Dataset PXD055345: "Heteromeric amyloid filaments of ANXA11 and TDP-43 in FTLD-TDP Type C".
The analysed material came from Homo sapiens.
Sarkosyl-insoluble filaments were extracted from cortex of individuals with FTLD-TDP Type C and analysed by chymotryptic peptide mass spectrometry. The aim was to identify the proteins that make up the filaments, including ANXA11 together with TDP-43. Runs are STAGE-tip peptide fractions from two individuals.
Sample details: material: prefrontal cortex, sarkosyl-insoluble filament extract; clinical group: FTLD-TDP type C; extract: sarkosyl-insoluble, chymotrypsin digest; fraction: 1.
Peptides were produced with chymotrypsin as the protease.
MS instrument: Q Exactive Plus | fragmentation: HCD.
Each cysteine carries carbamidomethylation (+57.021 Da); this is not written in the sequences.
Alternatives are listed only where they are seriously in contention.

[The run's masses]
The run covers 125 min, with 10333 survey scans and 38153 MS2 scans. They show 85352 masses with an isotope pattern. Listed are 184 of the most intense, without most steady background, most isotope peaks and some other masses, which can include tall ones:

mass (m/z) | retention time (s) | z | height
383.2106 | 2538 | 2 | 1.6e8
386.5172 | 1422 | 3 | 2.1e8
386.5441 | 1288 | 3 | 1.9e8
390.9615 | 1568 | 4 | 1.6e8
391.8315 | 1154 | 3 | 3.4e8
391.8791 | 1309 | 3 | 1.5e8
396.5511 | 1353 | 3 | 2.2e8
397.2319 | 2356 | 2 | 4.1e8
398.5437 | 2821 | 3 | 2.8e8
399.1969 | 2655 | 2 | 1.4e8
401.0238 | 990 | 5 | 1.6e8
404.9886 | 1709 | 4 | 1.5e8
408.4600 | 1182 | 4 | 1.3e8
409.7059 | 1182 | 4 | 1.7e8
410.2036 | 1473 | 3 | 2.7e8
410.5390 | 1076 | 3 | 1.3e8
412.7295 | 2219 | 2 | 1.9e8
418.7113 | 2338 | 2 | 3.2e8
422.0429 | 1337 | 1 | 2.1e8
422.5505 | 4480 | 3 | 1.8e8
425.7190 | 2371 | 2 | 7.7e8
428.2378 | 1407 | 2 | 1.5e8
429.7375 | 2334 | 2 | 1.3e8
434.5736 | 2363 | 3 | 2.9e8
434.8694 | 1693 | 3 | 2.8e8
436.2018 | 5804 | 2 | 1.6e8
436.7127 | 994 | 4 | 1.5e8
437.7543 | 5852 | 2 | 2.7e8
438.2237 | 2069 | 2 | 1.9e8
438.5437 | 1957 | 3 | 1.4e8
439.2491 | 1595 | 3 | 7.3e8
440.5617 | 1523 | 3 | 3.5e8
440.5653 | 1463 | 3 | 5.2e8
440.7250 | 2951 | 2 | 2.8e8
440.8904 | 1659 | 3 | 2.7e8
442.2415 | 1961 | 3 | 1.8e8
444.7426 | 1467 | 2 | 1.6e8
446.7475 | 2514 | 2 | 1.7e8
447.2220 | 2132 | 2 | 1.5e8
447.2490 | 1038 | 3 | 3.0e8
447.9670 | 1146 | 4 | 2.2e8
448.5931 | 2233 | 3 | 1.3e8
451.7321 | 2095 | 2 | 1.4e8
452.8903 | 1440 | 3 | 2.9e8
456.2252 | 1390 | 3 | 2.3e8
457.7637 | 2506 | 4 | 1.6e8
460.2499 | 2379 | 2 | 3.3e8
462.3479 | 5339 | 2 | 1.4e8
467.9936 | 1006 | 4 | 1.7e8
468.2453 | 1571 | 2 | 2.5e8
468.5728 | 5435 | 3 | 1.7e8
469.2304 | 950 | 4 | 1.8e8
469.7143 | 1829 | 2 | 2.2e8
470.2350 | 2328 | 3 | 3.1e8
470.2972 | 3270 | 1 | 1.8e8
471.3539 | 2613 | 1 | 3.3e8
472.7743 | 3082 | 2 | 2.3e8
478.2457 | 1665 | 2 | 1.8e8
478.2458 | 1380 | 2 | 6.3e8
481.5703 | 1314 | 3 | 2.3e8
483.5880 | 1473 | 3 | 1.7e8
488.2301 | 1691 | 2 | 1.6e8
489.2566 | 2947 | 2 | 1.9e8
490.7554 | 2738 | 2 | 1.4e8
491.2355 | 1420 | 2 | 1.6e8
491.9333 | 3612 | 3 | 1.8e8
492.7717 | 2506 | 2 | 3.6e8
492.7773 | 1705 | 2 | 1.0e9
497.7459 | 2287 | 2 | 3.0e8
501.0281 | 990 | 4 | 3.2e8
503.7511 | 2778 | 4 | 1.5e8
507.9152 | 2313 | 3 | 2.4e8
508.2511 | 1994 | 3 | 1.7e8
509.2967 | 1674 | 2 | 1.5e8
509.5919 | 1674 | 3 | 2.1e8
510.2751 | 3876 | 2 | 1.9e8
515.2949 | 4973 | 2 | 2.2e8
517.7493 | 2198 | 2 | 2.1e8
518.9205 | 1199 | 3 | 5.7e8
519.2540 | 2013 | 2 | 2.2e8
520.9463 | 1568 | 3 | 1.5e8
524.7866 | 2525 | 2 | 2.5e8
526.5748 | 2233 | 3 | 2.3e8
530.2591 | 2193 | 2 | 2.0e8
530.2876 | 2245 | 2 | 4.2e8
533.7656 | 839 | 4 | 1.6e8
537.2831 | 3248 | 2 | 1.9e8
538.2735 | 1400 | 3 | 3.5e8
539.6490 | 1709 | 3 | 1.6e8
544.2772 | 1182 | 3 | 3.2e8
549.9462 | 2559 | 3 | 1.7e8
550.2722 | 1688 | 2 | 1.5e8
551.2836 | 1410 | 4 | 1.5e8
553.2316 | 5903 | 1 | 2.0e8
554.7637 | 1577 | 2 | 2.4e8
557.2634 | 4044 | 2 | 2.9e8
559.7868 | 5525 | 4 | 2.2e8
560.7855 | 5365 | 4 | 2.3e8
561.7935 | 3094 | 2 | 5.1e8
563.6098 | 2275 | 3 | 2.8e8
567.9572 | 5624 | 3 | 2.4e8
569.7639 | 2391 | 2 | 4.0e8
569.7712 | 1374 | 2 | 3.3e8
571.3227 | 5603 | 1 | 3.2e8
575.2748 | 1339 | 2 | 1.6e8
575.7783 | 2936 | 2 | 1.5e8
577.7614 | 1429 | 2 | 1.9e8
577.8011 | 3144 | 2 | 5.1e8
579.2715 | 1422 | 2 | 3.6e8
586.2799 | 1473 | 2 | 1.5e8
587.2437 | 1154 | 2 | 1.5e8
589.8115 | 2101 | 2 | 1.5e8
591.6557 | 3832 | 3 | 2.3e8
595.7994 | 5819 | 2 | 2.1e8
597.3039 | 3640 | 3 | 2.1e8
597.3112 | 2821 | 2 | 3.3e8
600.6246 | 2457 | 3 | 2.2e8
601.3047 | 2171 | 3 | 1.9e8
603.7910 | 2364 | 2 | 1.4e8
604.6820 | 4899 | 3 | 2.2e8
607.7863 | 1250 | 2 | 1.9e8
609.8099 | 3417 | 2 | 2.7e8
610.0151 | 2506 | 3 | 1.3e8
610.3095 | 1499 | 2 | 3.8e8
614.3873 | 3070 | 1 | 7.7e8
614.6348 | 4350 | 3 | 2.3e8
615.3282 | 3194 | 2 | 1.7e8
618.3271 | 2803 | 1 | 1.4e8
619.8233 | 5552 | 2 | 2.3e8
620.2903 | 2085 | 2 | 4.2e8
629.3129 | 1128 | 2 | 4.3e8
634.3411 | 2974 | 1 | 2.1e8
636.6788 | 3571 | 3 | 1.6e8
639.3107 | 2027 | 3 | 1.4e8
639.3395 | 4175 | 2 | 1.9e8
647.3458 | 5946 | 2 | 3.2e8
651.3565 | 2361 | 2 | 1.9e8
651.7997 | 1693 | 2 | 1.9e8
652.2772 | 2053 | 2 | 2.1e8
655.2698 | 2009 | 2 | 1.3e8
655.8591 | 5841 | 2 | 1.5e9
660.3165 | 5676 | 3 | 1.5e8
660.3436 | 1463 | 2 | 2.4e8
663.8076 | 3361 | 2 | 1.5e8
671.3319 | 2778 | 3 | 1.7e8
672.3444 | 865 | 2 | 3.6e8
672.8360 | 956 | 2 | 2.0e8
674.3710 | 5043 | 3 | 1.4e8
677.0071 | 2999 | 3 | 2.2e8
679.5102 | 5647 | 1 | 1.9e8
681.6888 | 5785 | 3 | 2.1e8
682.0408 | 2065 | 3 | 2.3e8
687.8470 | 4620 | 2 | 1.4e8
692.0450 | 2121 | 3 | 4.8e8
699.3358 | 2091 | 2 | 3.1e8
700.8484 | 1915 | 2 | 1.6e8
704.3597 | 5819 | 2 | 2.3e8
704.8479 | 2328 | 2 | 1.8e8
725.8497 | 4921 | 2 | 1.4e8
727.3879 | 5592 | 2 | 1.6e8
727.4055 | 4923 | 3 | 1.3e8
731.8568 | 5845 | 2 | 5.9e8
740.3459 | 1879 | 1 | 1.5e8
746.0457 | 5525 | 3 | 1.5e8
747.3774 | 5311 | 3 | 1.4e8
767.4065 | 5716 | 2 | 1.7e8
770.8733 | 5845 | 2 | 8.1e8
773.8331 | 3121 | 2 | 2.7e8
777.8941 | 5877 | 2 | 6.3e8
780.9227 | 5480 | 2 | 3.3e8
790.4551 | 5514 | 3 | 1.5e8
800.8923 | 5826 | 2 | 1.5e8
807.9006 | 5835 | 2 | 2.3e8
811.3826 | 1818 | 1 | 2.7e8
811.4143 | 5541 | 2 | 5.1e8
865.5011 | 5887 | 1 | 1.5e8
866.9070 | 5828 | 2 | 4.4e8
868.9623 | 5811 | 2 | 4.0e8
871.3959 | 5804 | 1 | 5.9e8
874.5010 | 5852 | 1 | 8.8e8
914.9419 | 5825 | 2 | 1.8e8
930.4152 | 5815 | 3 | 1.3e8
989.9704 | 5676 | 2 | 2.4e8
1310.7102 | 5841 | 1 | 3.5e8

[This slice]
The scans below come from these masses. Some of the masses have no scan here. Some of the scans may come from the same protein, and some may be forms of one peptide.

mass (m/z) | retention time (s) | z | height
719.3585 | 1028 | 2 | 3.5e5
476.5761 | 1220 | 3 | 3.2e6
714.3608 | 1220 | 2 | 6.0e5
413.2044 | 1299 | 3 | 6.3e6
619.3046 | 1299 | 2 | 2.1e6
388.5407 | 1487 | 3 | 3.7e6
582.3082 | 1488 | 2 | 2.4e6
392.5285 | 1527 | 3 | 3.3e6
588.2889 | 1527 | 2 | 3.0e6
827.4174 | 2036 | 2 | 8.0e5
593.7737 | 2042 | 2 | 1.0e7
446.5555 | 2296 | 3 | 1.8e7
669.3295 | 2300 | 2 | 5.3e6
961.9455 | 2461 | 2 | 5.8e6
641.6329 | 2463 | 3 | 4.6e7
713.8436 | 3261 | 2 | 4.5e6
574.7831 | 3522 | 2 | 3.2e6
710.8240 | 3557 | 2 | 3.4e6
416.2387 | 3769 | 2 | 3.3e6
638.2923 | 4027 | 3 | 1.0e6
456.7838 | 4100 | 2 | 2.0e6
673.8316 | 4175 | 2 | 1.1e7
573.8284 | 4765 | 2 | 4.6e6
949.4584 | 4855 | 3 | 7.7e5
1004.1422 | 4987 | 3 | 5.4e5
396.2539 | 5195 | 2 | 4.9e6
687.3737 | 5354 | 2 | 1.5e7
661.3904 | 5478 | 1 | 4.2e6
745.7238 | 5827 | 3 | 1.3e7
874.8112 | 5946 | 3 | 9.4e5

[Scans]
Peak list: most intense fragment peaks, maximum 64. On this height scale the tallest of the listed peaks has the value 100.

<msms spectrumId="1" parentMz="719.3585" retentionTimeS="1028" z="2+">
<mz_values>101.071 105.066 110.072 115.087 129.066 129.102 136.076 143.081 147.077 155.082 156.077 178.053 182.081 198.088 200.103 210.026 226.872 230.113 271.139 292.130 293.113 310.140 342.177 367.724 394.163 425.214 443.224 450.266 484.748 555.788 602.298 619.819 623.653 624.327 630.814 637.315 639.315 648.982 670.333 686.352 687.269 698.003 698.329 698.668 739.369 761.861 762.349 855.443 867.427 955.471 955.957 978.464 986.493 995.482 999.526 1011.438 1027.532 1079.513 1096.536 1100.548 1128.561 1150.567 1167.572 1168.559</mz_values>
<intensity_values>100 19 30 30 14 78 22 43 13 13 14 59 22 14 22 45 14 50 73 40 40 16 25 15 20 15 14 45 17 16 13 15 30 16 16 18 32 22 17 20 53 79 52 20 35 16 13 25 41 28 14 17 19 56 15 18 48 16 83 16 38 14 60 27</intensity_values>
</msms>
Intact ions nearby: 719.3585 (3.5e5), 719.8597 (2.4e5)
Peaks accounted for: Imm-Q 101.071, a2 115.087, Imm-Y 136.076, b2 143.081, y1 182.081, internal AQ 200.103, internal TQ 230.113, b3 271.139, y2-H2O 292.130, y2-NH3 293.113, y2 310.140, b4 342.177, y3-NH3 394.163, b5-H2O 425.214, b5 443.224, b11-H2O^2+ 555.788, b12-H2O^2+ 619.819, y11-H2O^2+ 639.315, y6 739.369, b8 855.443, y7 867.427, y8-NH3 978.464, y8 995.482, a10 999.526, b10 1027.532, y9-NH3 1079.513, y9 1096.536, b11 1128.561, y10 1167.572
Possible identities: {"AAQATQQRTATQY": 0.99}

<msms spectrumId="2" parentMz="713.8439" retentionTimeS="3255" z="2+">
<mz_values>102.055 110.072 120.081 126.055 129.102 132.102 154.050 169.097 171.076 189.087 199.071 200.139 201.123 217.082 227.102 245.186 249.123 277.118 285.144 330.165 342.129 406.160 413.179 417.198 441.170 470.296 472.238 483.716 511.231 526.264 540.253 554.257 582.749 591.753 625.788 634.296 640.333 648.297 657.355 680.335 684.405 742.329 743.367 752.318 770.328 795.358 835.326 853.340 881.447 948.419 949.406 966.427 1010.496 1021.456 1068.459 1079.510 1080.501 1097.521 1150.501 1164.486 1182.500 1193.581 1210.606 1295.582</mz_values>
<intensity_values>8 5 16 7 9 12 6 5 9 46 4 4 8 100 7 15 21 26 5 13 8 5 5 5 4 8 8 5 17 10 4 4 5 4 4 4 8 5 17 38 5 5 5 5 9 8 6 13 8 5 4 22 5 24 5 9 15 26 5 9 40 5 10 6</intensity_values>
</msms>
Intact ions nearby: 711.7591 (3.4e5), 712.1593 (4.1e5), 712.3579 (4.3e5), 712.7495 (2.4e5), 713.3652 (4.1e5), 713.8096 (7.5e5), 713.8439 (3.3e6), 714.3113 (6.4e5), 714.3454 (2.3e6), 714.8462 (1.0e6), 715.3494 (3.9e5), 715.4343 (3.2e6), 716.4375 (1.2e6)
Peaks accounted for: Imm-E 102.055, Imm-H 110.072, y1 132.102, a2 189.087, b2-H2O 199.071, internal IS 201.123, b2 217.082, y2 245.186, b3 330.165, internal PNSN 413.179, b4 417.198, internal SESH 441.170, internal PNSNL 526.264, y10-H2O^2+ 540.253, b11-H2O^2+ 582.749, b11^2+ 591.753, y6-NH3 640.333, b12^2+ 648.297, y6 657.355, b7-H2O 752.318, b7 770.328, y8 881.447, y9 1010.496, b10 1068.459, y10-H2O 1079.510, y10-NH3 1080.501, y10 1097.521, b11-H2O 1164.486, b11 1182.500, y11-NH3 1193.581, y11 1210.606, b12 1295.582
Possible identities: {"SEISESHPNSNLL": 0.99}

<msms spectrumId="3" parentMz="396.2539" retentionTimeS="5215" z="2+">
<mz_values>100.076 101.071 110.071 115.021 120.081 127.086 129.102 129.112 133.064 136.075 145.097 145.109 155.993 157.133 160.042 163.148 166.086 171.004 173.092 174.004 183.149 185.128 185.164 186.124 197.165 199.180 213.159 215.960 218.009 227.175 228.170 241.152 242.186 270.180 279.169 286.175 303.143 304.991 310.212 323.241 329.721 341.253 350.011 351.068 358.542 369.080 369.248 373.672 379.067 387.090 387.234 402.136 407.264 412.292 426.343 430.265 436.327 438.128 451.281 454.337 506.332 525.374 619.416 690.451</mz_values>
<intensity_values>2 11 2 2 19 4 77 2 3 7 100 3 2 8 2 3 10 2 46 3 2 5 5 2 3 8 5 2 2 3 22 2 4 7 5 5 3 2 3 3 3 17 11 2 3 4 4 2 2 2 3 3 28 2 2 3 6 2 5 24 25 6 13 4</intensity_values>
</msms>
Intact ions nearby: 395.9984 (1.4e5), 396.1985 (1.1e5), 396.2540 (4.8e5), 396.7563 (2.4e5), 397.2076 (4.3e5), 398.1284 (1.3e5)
Peaks accounted for: Imm-F 120.081, a2 145.097, internal AI-CO 157.133, y1 166.086, b2 173.092, internal AI 185.128, internal IV-CO 185.164, internal IV 213.159, internal VK 228.170, internal KL 242.186, y2 279.169, b3 286.175, y5^2+ 310.212, internal IVK 341.253, y3 407.264, internal AIVK 412.292, internal IVKL 454.337, y4 506.332, y5 619.416, y6 690.451
Possible identities: {"TAIVKLF": 0.99}

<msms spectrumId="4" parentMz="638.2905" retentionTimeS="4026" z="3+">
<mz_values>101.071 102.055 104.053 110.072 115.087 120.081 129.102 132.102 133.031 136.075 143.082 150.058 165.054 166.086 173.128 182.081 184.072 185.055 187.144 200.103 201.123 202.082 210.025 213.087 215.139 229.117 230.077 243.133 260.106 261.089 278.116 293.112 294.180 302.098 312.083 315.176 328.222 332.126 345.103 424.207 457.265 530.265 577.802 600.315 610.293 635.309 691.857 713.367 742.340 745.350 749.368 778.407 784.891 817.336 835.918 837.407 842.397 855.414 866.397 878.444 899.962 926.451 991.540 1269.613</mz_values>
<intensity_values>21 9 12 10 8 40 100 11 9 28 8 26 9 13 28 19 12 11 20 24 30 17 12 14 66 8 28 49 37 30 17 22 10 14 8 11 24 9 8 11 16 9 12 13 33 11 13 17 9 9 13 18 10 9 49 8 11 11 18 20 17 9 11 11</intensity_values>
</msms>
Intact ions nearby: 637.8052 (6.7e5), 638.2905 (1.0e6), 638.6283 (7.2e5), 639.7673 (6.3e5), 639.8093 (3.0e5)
Peaks accounted for: Imm-E 102.055, Imm-F 120.081, Imm-Y 136.075, y1 166.086, a2 202.082, b2 230.077, y2 294.180, internal DDA 302.098, b3 345.103, y9^2+ 577.802, y10^2+ 635.309, y11^2+ 691.857, y12^2+ 749.368, y13^2+ 784.891, y14^2+ 842.397, y7 878.444, y8 991.540, y10 1269.613
Possible identities: {"NDDADIDYINERNAKF": 0.99}

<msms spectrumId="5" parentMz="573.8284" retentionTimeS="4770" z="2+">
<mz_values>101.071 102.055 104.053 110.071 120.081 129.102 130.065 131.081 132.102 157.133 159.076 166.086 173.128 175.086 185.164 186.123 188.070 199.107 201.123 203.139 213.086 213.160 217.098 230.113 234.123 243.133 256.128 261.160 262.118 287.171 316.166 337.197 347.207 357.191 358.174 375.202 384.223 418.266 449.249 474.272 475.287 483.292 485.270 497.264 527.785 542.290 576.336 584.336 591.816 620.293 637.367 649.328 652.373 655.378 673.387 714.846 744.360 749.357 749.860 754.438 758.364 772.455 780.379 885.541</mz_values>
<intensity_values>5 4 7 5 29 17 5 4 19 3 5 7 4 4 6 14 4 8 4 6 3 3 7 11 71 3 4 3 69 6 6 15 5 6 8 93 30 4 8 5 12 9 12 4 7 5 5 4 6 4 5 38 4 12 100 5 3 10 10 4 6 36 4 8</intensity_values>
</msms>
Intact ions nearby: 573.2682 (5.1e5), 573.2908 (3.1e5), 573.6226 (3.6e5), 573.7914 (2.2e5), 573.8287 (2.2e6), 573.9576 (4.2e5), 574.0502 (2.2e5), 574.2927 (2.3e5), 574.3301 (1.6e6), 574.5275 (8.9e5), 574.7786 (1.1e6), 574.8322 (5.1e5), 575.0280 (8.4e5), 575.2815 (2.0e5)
Peaks accounted for: Imm-F 120.081, internal TG-CO 131.081, y1 132.102, internal TG 159.076, internal IV-CO 185.164, internal GK 186.123, internal PT 199.107, internal IV 213.160, a2 234.123, internal PTG 256.128, internal FI 261.160, b2 262.118, internal TGK 287.171, y7^2+ 337.197, a3 347.207, b3-H2O 357.191, b3-NH3 358.174, b3 375.202, internal PTGK 384.223, y4 418.266, b4 474.272, y5 475.287, internal PTGKT 485.270, internal PTGKTG 542.290, y6 576.336, y7-H2O 655.378, y7 673.387, y8-H2O 754.438, y8 772.455, y9 885.541
Possible identities: {"NFIVPTGKTGL": 0.99}

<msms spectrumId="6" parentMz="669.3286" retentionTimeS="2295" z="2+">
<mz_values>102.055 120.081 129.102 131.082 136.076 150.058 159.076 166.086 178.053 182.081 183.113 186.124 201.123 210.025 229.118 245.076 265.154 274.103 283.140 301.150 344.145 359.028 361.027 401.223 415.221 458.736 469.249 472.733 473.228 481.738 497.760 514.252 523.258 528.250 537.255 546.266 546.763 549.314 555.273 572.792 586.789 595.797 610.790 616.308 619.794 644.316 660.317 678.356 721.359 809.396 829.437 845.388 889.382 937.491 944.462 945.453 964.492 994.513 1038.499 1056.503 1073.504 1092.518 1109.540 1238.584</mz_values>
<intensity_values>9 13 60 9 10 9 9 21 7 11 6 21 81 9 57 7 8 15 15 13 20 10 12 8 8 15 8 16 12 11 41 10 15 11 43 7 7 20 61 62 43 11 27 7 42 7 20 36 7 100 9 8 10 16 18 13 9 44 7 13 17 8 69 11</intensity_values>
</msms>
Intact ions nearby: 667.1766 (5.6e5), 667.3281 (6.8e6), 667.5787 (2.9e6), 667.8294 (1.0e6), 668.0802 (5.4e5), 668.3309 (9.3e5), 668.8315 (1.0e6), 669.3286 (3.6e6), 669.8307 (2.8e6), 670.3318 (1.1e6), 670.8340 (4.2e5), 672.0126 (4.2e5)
Peaks accounted for: Imm-E 102.055, Imm-F 120.081, y1 166.086, internal GK 186.124, a2 201.123, b2 229.118, internal ED 245.076, y2 265.154, internal DGK 301.150, b3 344.145, y7^2+ 469.249, b8^2+ 473.228, y8^2+ 497.760, b9-H2O^2+ 528.250, b9^2+ 537.255, y9-H2O^2+ 546.266, y9-NH3^2+ 546.763, y4 549.314, y9^2+ 555.273, b10^2+ 586.789, y10-H2O^2+ 610.790, y10^2+ 619.794, prec-H2O^2+ 660.317, y5 678.356, y6 809.396, y7 937.491, b8 945.453, y8 994.513, b9 1073.504, y9-NH3 1092.518, y9 1109.540, y10 1238.584
Possible identities: {"VEDGKMERQVF": 0.99}

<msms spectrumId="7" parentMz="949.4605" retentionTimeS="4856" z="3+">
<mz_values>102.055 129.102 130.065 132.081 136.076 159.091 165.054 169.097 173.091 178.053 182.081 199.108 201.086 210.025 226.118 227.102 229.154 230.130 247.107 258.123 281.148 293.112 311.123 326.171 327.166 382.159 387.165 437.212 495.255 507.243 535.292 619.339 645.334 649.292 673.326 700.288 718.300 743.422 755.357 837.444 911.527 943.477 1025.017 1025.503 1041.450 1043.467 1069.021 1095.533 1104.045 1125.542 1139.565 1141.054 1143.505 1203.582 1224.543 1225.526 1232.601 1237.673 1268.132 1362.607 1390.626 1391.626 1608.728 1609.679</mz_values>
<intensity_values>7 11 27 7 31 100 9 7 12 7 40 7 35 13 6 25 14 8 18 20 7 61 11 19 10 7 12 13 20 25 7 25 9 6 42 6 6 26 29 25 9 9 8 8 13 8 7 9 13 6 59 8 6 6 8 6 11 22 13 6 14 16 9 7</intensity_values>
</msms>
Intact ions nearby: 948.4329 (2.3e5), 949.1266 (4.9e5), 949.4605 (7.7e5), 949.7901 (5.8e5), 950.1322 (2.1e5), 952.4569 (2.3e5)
Peaks accounted for: Imm-E 102.055, b2^2+ 129.102, Imm-Y 136.076, Imm-W 159.091, internal PA 169.097, internal AE-CO 173.091, y1 182.081, internal PT 199.108, internal AE 201.086, internal QP 226.118, internal AW-CO 230.130, internal AW 258.123, y2-H2O 293.112, y2 311.123, internal APTG 327.166, y3 382.159, internal WAE 387.165, internal PPGGQ 437.212, internal PAPTGA 495.255, b13^2+ 619.339, b7 743.422, b18^2+ 837.444, b20^2+ 943.477, b21^2+ 1025.017, b23-NH3^2+ 1095.533, b23^2+ 1104.045, b24^2+ 1139.565, b25^2+ 1232.601, b13 1237.673, b26^2+ 1268.132
Possible identities: {"KKMGQAVPAPTGAPPGGQPDYSAAWAEY as its M+1 isotope": 0.90}

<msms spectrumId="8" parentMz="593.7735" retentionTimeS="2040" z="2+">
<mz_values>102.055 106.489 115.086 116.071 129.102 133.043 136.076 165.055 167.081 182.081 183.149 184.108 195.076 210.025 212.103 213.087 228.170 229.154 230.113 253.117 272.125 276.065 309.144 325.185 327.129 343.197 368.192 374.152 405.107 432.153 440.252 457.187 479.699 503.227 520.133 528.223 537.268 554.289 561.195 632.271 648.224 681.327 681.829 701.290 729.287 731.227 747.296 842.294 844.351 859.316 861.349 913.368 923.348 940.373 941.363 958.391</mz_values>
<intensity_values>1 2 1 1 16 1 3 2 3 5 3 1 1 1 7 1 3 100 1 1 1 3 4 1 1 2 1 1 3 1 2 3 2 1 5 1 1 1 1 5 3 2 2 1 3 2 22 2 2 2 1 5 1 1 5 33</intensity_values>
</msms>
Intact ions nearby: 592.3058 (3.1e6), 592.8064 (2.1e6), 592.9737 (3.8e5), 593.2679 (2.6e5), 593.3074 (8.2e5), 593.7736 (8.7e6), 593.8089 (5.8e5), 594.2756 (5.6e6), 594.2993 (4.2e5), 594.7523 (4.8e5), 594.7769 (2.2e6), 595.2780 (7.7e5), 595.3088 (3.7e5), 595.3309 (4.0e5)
Peaks accounted for: Imm-E 102.055, Imm-C(cam) 133.043, internal PN-CO 184.108, internal PN 212.103, internal DP 213.087, b2 228.170, y2 229.154, internal DC 276.065, b3-H2O 325.185, internal DPN 327.129, b3 343.197, b6^2+ 374.152, internal DCE 405.107, y4 440.252, b8^2+ 479.699, b4 503.227, internal DCED 520.133, b9^2+ 528.223, y5-H2O 537.268, b5 632.271, b6-H2O 729.287, b6 747.296, b7 844.351, b8-H2O 940.373, b8-NH3 941.363, b8 958.391
Possible identities: {"VKDCEDPNPL": 0.99}

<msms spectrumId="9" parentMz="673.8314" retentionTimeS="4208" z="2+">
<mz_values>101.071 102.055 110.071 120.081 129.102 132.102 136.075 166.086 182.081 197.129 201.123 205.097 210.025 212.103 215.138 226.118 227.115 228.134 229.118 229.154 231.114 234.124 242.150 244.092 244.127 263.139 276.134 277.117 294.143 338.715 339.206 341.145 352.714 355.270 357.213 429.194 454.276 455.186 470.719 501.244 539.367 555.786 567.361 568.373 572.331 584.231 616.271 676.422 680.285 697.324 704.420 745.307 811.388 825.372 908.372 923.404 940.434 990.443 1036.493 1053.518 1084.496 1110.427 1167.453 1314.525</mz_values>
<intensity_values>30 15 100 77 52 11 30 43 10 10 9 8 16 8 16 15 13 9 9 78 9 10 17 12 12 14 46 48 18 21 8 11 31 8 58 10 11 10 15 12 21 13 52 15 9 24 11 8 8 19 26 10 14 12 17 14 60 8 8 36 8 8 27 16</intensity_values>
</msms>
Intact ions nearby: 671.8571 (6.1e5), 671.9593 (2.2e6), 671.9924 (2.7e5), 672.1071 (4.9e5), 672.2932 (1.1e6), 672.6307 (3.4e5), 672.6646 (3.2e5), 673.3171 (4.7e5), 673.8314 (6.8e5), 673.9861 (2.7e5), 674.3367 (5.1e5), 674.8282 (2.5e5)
Peaks accounted for: Imm-Q 101.071, Imm-E 102.055, Imm-F 120.081, y1 166.086, b2-H2O 226.118, b2 244.127, y2-H2O 276.134, y2-NH3 277.117, y2 294.143, b3-H2O 339.206, internal PNE 341.145, b3 357.213, internal PNEN 455.186, b8^2+ 470.719, internal PNENE 584.231, b7 811.388, b8-NH3 923.404, b8 940.434, y8 990.443, b9-NH3 1036.493, b9 1053.518
Possible identities: {"KDIPNENELQF": 0.99}

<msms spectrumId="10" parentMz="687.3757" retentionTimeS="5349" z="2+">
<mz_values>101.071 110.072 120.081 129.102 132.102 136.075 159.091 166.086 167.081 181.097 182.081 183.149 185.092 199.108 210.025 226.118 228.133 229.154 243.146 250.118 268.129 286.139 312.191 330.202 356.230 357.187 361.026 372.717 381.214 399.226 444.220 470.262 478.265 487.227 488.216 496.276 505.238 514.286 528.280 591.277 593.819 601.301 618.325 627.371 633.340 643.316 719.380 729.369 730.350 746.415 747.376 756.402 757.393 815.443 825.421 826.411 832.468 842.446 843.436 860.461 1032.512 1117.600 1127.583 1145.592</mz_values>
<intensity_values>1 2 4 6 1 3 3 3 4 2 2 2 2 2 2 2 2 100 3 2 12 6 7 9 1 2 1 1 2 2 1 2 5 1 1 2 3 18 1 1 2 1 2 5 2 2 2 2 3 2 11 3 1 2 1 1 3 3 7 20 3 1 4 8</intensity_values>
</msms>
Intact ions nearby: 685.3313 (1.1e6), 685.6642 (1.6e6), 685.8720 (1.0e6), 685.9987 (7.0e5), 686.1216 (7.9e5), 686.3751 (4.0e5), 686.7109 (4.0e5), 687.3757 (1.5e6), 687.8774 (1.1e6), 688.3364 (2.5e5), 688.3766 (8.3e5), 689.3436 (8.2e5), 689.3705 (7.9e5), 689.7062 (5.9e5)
Peaks accounted for: Imm-F 120.081, y1 132.102, internal PS-H2O 167.081, internal TP-H2O 181.097, internal PS 185.092, internal TP 199.108, b2-NH3 226.118, y2 229.154, b2 243.146, internal PST-H2O 268.129, internal PST 286.139, y3-H2O 312.191, y3 330.202, b3 357.187, y4-H2O 399.226, b4 444.220, y5-H2O 496.276, y5 514.286, y6 627.371, a7 719.380, b7-H2O 729.369, b7-NH3 730.350, b7 747.376, a8 832.468, b8-H2O 842.446, b8-NH3 843.436, b8 860.461, a11 1117.600, b11-H2O 1127.583, b11 1145.592
Possible identities: {"NKNSFGVIPSTPL": 0.99}

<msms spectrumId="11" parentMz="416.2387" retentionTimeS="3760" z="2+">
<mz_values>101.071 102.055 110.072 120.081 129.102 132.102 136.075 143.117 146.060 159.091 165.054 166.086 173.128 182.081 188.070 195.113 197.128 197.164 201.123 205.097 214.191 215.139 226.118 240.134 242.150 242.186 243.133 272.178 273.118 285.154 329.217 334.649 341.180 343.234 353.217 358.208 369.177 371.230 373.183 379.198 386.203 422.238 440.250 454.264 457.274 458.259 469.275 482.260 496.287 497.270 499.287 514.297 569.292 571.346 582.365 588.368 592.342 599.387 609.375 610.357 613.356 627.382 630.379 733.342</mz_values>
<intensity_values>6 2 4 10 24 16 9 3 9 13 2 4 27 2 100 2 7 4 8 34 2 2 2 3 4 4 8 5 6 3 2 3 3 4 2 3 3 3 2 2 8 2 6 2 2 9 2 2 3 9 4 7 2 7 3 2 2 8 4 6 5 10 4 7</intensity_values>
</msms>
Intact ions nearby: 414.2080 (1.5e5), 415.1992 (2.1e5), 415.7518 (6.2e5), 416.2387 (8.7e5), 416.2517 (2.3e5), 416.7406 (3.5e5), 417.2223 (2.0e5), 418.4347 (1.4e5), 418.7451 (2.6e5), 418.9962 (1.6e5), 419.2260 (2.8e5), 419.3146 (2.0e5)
Peaks accounted for: Imm-W 159.091, y1 205.097, a2 214.191, b2 242.186, internal TNG 273.118, internal NGI 285.154, b3 343.234, internal LTNG 386.203, b4-NH3 440.250, b4 457.274, b5-H2O 496.287, b5-NH3 497.270, b5 514.297, a6 599.387, b6-H2O 609.375, b6-NH3 610.357, b6 627.382
Possible identities: {"KLTNGIW": 0.98}

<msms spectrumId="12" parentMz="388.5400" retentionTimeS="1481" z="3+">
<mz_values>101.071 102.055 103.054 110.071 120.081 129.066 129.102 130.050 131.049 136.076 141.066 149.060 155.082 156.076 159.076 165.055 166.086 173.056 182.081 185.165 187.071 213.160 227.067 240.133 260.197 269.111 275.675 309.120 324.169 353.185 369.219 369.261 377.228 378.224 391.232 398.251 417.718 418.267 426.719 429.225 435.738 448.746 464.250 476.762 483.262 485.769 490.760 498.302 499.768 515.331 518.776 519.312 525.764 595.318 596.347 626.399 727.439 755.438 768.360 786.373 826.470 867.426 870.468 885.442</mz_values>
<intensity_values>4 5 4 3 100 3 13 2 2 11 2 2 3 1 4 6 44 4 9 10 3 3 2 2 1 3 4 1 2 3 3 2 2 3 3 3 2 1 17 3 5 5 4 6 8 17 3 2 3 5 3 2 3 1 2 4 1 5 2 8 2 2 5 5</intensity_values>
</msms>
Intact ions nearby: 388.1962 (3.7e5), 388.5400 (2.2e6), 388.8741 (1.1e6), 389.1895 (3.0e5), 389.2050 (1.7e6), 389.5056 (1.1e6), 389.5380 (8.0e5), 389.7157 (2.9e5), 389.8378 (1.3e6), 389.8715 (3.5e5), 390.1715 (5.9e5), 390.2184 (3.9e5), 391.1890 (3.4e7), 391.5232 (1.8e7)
Peaks accounted for: internal GA-CO 101.071, Imm-E 102.055, Imm-F 120.081, internal GA 129.066, y1 166.086, internal DG 173.056, a2 185.165, b2 213.160, b6-H2O^2+ 369.219, b3 369.261, b6^2+ 378.224, b7^2+ 435.738, b8^2+ 464.250, b9-H2O^2+ 490.760, b4 498.302, b9^2+ 499.768, y9^2+ 525.764, b5 626.399, b6 755.438, b7 870.468
Possible identities: {"LVREKEDGAF": 0.99}

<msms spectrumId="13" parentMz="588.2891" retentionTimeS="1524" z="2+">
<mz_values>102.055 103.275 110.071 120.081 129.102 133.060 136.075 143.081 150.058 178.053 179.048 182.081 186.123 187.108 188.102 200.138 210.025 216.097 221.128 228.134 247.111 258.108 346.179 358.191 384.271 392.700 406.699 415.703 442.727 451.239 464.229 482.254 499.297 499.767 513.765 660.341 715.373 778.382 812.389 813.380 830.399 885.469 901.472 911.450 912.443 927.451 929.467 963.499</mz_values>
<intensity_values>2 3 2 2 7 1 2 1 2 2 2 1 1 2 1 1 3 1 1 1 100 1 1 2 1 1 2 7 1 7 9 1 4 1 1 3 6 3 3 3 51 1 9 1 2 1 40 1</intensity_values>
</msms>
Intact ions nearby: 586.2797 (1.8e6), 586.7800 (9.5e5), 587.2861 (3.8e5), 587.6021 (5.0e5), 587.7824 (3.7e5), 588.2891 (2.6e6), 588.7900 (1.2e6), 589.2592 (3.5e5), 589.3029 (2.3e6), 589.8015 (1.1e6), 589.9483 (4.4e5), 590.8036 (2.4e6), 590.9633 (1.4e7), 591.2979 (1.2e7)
Peaks accounted for: Imm-E 102.055, y1 150.058, y2 247.111, y3 346.179, b6^2+ 358.191, b3 384.271, b7-H2O^2+ 406.699, b7^2+ 415.703, b4 499.297, b9^2+ 513.765, b6 715.373, b7-H2O 812.389, b7-NH3 813.380, b7 830.399, a8 901.472, b8-H2O 911.450, b8-NH3 912.443, b8 929.467
Possible identities: {"RVKDSEDVPM": 0.85, "RVKDTDDVPM": 0.05}
Different peptides fit this precursor.

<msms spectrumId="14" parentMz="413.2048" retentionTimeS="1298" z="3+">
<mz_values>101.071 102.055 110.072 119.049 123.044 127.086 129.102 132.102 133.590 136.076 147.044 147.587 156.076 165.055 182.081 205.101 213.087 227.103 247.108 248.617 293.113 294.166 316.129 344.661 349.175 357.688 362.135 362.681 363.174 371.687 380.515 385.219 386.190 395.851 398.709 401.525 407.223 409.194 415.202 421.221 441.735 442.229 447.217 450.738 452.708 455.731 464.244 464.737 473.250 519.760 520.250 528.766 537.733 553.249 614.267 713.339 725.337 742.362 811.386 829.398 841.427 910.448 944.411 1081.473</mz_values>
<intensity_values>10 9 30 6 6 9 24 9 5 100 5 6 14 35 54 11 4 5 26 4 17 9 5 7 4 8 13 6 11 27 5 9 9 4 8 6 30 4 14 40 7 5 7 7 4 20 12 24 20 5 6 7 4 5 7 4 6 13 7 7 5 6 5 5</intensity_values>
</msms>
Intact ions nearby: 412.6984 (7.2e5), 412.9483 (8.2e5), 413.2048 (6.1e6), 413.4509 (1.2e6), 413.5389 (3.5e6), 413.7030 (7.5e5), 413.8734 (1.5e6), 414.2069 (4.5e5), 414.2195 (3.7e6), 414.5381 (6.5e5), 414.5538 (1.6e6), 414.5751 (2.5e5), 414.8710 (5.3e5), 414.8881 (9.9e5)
Peaks accounted for: Imm-Q 101.071, Imm-E 102.055, Imm-Y 136.076, y1 182.081, internal PE 227.103, y2-NH3 293.113, b6-H2O^2+ 362.681, b6-NH3^2+ 363.174, b6^2+ 371.687, b7^2+ 421.221, b8-H2O^2+ 455.731, b8^2+ 464.737, b9-H2O^2+ 519.760, b9-NH3^2+ 520.250, b9^2+ 528.766, b6-NH3 725.337, b6 742.362, b7 841.427, b8-H2O 910.448
Possible identities: {"KCRAPEVSQY": 0.90}

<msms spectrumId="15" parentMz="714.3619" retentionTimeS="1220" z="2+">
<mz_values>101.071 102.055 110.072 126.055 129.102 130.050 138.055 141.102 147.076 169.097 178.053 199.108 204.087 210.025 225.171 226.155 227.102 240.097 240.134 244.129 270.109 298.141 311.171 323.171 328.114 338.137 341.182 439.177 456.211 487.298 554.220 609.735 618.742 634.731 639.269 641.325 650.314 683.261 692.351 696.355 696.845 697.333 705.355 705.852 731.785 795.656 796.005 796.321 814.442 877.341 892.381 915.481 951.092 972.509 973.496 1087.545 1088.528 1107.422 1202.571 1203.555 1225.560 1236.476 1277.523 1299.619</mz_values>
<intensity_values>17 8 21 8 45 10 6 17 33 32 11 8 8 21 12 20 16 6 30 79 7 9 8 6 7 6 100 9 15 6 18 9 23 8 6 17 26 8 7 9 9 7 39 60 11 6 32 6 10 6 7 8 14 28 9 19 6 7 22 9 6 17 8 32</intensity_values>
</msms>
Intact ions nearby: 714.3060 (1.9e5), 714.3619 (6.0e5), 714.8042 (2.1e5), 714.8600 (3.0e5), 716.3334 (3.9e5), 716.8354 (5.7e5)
Peaks accounted for: Imm-Q 101.071, Imm-E 102.055, y1-NH3 130.050, y1 147.076, internal TP 199.108, b2 226.155, internal PE 227.102, b3-H2O 323.171, internal PDD 328.114, b3 341.182, b4 456.211, y4 487.298, b12^2+ 641.325, y12^2+ 650.314, prec-H2O^2+ 705.355, prec-NH3^2+ 705.852, y7 814.442, y8 915.481, y9 972.509, y10 1087.545, y11 1202.571, y12 1299.619
Possible identities: {"KPDDGTTPERIAQ": 0.99}

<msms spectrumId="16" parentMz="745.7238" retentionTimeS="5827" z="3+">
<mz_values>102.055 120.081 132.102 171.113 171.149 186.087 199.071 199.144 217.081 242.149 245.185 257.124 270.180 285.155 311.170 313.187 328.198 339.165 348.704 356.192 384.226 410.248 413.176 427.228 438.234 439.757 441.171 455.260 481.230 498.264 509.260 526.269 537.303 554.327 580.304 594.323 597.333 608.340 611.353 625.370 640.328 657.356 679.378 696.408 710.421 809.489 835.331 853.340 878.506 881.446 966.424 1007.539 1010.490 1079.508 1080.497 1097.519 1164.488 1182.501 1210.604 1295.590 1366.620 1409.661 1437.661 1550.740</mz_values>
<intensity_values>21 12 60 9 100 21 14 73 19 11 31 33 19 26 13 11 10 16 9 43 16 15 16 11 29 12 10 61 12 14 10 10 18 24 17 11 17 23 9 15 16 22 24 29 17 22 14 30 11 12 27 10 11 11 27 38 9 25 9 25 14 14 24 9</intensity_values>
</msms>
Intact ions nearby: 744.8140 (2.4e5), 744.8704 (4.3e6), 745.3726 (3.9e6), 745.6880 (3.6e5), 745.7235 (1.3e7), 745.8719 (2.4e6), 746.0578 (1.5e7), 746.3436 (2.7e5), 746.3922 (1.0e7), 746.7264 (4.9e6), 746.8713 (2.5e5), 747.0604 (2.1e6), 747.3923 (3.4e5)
Relative to scan 2, this peptide measures about 808.48 Da heavier. Shared peaks include that scan's y1, y2, y6, y8, y9, y10 and y11.
Peaks accounted for: Imm-E 102.055, y1 132.102, internal VA 171.113, a2 171.149, internal AN 186.087, internal SE-H2O 199.071, b2 199.144, internal SE 217.081, internal AVA 242.149, y2 245.185, internal ANA 257.124, b3 270.180, internal VAN 285.155, internal AVAA 313.187, internal VANA 356.192, b4 384.226, internal PNSN 413.176, b5-NH3 438.234, internal SESH 441.171, b5 455.260, b6-NH3 537.303, b6 554.327, b7-NH3 608.340, b7 625.370, y6-NH3 640.328, y6 657.356, b8-NH3 679.378, b8 696.408, b9 809.489, b10-H2O 878.506, y8 881.446, y9 1010.490, y10-H2O 1079.508, y10-NH3 1080.497, y10 1097.519, y11 1210.604, y13-NH3 1409.661
Possible identities: {"VVANAVAALSEISESHPNSNLL": 0.99}

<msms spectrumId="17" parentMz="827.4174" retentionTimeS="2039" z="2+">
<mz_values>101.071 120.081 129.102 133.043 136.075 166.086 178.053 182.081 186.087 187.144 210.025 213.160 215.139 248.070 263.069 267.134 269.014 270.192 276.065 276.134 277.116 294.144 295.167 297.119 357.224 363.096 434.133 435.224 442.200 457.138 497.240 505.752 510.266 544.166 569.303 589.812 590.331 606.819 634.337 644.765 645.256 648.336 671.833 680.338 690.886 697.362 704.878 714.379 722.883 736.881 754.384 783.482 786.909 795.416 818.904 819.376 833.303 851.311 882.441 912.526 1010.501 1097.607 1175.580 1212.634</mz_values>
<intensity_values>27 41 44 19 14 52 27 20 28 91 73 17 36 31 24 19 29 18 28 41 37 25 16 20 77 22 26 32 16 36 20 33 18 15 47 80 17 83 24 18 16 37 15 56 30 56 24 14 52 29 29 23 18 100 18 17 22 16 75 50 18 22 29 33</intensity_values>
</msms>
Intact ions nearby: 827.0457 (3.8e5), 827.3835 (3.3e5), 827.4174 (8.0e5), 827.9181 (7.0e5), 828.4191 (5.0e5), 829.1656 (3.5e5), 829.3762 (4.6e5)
Peaks accounted for: Imm-Q 101.071, Imm-Y 136.075, y1 182.081, a2 187.144, b2 215.139, y2 295.167, y3 442.200, b11^2+ 606.819, b12^2+ 680.338, b13^2+ 736.881, b7 783.482, prec-CH4SO^2+ 795.416, prec-NH3^2+ 818.904, b8 912.526, b10 1097.607, b11 1212.634
Possible identities: {"TIAKRNVEGQDM(ox)LY": 0.99}

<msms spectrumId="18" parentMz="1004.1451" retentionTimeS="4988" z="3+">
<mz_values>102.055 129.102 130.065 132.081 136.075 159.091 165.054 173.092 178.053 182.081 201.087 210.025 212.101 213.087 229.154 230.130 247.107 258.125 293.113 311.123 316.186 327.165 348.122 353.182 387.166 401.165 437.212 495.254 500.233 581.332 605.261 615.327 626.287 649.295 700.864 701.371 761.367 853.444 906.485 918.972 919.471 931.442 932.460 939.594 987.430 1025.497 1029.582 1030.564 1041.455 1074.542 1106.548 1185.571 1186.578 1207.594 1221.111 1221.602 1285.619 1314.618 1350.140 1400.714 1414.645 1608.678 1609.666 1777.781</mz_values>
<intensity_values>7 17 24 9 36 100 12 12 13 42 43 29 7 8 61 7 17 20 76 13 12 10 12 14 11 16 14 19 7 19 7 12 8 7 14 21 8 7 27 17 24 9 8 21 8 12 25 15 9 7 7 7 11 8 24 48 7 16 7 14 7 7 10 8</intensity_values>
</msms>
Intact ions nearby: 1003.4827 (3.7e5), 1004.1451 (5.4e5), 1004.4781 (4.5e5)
Peaks accounted for: Imm-E 102.055, Imm-Y 136.075, Imm-W 159.091, y1 182.081, internal PGG 212.101, y2-H2O 293.113, y2 311.123, internal APTG 327.165, internal WAE 387.166, internal PPGGQ 437.212, internal PAPTGA 495.254, b14^2+ 700.864, b14^2+ isotope 701.371, b8 906.485, b19^2+ 918.972, b19^2+ isotope 919.471, b22^2+ 1106.548, b24^2+ 1185.571, b25^2+ 1221.111, b25^2+ isotope 1221.602, y27-H2O^2+ 1350.140, b14 1400.714, y28-NH3^2+ 1414.645, y15 1608.678
Possible identities: {"YKKMGQAVPAPTGAPPGGQPDYSAAWAEY as its M+2 isotope": 0.65, "YKKMGQAVPAPTGAPPGGQ(deam)PDYSAAWAEY as its M+1 isotope": 0.25}
The extra dalton could be deamidation or an isotope peak.

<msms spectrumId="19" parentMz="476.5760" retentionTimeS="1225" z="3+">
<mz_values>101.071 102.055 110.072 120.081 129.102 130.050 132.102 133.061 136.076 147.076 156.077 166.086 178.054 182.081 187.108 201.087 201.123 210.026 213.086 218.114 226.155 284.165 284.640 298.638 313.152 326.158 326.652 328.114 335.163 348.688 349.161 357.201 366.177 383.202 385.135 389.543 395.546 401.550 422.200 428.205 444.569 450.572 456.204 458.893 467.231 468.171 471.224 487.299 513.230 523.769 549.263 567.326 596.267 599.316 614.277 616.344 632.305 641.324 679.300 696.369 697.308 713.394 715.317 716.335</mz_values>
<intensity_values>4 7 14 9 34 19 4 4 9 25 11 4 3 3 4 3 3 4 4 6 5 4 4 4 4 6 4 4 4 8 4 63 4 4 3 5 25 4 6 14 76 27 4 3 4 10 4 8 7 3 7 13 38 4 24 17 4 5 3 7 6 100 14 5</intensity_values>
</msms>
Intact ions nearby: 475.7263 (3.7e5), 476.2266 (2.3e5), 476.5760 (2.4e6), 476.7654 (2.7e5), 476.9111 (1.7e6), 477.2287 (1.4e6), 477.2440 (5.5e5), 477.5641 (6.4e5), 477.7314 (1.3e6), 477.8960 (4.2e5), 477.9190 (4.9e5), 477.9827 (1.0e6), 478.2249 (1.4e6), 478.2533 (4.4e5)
The same neutral mass as scan 15, at another charge and at about the same time. Recurring here: scan 15's b2, b4, b12^2+, y1 and y4.
Peaks accounted for: Imm-Q 101.071, Imm-E 102.055, y1-NH3 130.050, y1 147.076, y2-NH3 201.087, internal PD 213.086, y2 218.114, b2 226.155, b6-H2O^2+ 298.638, internal PDD 328.114, y6-NH3^2+ 348.688, b7-H2O^2+ 349.161, y6^2+ 357.201, internal PER 383.202, internal PDDG 385.135, b4 456.204, y4 487.299, b5 513.230, b10^2+ 549.263, internal PERIA 567.326, b6-H2O 596.267, y5-NH3 599.316, b6 614.277, y5 616.344, b12^2+ 641.324, y6-NH3 696.369, b7-H2O 697.308, y6 713.394
Possible identities: {"KPDDGTTPERIAQ": 0.99}

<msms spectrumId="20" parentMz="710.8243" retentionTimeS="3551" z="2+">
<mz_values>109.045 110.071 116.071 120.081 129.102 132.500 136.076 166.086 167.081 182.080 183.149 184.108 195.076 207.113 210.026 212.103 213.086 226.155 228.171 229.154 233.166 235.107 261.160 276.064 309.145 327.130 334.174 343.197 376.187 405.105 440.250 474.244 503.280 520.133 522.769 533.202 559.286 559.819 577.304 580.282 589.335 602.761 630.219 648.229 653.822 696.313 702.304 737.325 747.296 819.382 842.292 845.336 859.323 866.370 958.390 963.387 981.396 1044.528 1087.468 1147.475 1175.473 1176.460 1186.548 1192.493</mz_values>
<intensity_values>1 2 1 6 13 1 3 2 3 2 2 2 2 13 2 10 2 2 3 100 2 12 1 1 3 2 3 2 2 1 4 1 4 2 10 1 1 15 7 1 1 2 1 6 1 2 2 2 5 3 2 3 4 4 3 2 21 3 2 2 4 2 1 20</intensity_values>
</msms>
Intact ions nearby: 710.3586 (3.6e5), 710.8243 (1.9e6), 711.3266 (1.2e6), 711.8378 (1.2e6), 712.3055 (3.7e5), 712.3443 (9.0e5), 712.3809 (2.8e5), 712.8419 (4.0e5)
Against scan 8, this peptide measures about 234.10 Da heavier. Recurring here: that scan's y2 and y4. Shifted by that mass: that scan's b4 to 737.325 (b6 here), b5 to 866.370 (b7 here), b6 to 981.396 (b8 here), b8 to 1192.493 (b10 here).
Peaks accounted for: Imm-F 120.081, internal PN-CO 184.108, a2 207.113, internal PN 212.103, internal DP 213.086, internal VK 228.171, y2 229.154, b2 235.107, internal DC 276.064, internal DPN 327.130, b3 334.174, y3 343.197, internal DCE 405.105, y4 440.250, internal DCED 520.133, internal KDCE 533.202, b5-H2O 559.286, prec-NH3^2+ 702.304, b6 737.325, b7 866.370, b8-H2O 963.387, b8 981.396, y9 1087.468, b10-NH3 1175.473, y10 1186.548, b10 1192.493
Possible identities: {"SFVKDCEDPNPL": 0.99}

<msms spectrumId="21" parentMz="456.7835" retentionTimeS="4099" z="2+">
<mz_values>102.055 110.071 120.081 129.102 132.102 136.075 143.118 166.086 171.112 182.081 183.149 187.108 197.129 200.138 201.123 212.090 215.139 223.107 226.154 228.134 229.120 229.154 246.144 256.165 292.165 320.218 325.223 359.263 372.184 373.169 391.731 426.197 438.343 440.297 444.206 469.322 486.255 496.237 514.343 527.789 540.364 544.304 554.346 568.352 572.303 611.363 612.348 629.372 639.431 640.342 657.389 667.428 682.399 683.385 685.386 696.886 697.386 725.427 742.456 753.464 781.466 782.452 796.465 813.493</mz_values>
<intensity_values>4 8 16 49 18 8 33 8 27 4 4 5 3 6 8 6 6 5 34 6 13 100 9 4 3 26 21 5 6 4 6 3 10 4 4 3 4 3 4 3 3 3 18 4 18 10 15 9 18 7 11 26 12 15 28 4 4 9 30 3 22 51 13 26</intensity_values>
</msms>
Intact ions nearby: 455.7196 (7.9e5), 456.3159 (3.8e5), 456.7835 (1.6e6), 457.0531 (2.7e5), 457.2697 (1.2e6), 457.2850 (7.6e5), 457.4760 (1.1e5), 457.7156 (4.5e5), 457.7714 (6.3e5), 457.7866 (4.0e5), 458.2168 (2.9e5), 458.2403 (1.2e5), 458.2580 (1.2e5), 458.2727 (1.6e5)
Peaks accounted for: y1 132.102, a2 143.118, b2 171.112, y2-H2O 228.134, y2-NH3 229.120, y2 246.144, b4 440.297, b5 554.346, y5-NH3 612.348, y5 629.372, a6 639.431, b6 667.428, y6-NH3 725.427, y6 742.456, b7 781.466, y7-NH3 796.465, y7 813.493
Possible identities: {"VALRNINL": 0.99}

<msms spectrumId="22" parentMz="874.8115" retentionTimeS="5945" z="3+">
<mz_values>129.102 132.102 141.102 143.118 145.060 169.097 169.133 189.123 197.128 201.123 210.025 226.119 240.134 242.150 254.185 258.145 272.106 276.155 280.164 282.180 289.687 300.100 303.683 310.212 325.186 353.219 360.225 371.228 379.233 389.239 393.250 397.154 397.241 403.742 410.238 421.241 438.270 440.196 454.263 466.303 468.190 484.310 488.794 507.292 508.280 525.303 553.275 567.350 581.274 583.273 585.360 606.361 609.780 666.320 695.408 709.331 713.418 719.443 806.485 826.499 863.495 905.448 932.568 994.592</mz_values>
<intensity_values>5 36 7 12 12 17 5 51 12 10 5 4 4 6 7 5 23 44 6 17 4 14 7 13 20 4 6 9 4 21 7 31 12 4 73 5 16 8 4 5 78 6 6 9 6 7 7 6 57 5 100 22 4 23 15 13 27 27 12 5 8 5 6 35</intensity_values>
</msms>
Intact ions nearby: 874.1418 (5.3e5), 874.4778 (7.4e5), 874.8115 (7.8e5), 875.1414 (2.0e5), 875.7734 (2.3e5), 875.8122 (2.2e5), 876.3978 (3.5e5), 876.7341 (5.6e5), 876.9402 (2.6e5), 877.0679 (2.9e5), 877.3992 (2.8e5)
Peaks accounted for: nothing assigned
Possible identities: unassigned

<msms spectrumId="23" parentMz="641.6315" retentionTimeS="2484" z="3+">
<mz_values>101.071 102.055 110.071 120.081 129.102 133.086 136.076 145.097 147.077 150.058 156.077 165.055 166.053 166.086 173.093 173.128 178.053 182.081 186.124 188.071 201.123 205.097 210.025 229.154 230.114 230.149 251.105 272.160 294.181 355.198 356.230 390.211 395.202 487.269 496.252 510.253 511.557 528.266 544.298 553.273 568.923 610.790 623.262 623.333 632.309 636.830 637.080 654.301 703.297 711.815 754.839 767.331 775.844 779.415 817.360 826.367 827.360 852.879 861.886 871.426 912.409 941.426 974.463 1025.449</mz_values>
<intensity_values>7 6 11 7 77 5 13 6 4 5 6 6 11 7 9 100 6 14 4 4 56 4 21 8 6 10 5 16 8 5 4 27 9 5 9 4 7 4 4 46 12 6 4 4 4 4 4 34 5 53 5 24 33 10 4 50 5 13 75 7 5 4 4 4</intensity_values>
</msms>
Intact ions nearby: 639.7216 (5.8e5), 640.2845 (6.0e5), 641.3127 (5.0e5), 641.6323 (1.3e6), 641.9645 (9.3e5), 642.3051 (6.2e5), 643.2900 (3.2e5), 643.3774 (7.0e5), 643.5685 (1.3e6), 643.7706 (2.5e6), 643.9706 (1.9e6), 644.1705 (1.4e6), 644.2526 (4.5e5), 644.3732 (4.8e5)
Peaks accounted for: Imm-Q 101.071, Imm-Y 136.076, internal AT-CO 145.097, internal AT 173.093, a2 173.128, y1 182.081, b2 201.123, internal TQ 230.114, b3 272.160, b4-H2O 355.198, y6^2+ 390.211, y3 395.202, y8^2+ 496.252, y9^2+ 553.273, y10^2+ 610.790, y11^2+ 654.301, y12-NH3^2+ 703.297, y12^2+ 711.815, y13-NH3^2+ 767.331, y13^2+ 775.844, y6 779.415, y14-H2O^2+ 817.360, y14^2+ 826.367, y15-H2O^2+ 852.879, y15^2+ 861.886, y8-NH3 974.463
Possible identities: {"SLATQDSDNPDLRDRGY": 0.99}

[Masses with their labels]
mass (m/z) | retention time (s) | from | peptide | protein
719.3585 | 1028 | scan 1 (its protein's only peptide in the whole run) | AAQATQQRTATQY | CPNE2 (rests on one peptide)
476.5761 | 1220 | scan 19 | KPDDGTTPERIAQ | FUBP1
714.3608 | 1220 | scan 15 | KPDDGTTPERIAQ | FUBP1
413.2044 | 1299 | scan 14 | KCRAPEVSQY | AP2B1
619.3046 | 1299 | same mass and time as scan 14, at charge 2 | KCRAPEVSQY | AP2B1
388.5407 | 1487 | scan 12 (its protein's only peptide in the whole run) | LVREKEDGAF | SNX17 (rests on one peptide)
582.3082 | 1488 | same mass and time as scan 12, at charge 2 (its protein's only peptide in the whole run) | LVREKEDGAF | SNX17 (rests on one peptide)
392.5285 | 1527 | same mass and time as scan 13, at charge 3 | RVKDSEDVPM | -
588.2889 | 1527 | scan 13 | RVKDSEDVPM | -
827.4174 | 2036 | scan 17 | TIAKRNVEGQDM(ox)LY | AP2B1
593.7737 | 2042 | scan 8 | VKDCEDPNPL | AP2B1 (or a close relative)
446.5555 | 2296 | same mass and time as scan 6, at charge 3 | VEDGKMERQVF | AP2B1
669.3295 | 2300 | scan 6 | VEDGKMERQVF | AP2B1
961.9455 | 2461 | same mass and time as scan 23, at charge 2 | SLATQDSDNPDLRDRGY | AP2B1 (or a close relative)
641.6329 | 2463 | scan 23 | SLATQDSDNPDLRDRGY | AP2B1 (or a close relative)
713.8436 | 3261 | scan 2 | SEISESHPNSNLL | AP2B1
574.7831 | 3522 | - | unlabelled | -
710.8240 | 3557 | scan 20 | SFVKDCEDPNPL | AP2B1
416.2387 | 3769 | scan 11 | KLTNGIW | AP2B1 (or a close relative)
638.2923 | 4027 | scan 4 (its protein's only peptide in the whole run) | NDDADIDYINERNAKF | SYF2 (rests on one peptide)
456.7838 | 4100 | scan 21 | VALRNINL | AP2B1 (or a close relative)
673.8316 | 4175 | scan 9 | KDIPNENELQF | AP2B1
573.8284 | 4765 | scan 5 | NFIVPTGKTGL | FUBP1
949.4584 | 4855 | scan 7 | KKMGQAVPAPTGAPPGGQPDYSAAWAEY as its M+1 isotope | FUBP1
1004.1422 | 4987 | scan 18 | YKKMGQAVPAPTGAPPGGQPDYSAAWAEY as its M+2 isotope (uncertain) | FUBP1
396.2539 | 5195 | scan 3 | TAIVKLF | AP2B1 (or a close relative)
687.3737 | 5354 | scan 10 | NKNSFGVIPSTPL | AP2B1
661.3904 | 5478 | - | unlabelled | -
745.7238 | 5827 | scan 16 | VVANAVAALSEISESHPNSNLL | AP2B1
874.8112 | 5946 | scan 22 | unlabelled | -

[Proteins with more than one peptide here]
- Scans 2, 3, 6, 8, 9, 10, 11, 14, 16, 17, 20, 21 and 23: 13 peptides of AP-2 complex subunit beta (AP2B1, P63010). These scans cover residues 90-101, 176-197, 301-308, 486-492, 508-524, 758-770, 827-837, 842-852, 875-888, 892-898 and 917-926 of its 937 residues. 5 of the peptides could also come from a close relative.
- Scans 5, 7, 15, 18 and 19: 4 peptides of Far upstream element-binding protein 1 (FUBP1, Q96AE4). These scans cover residues 312-324, 380-390 and 590-618 of its 644 residues.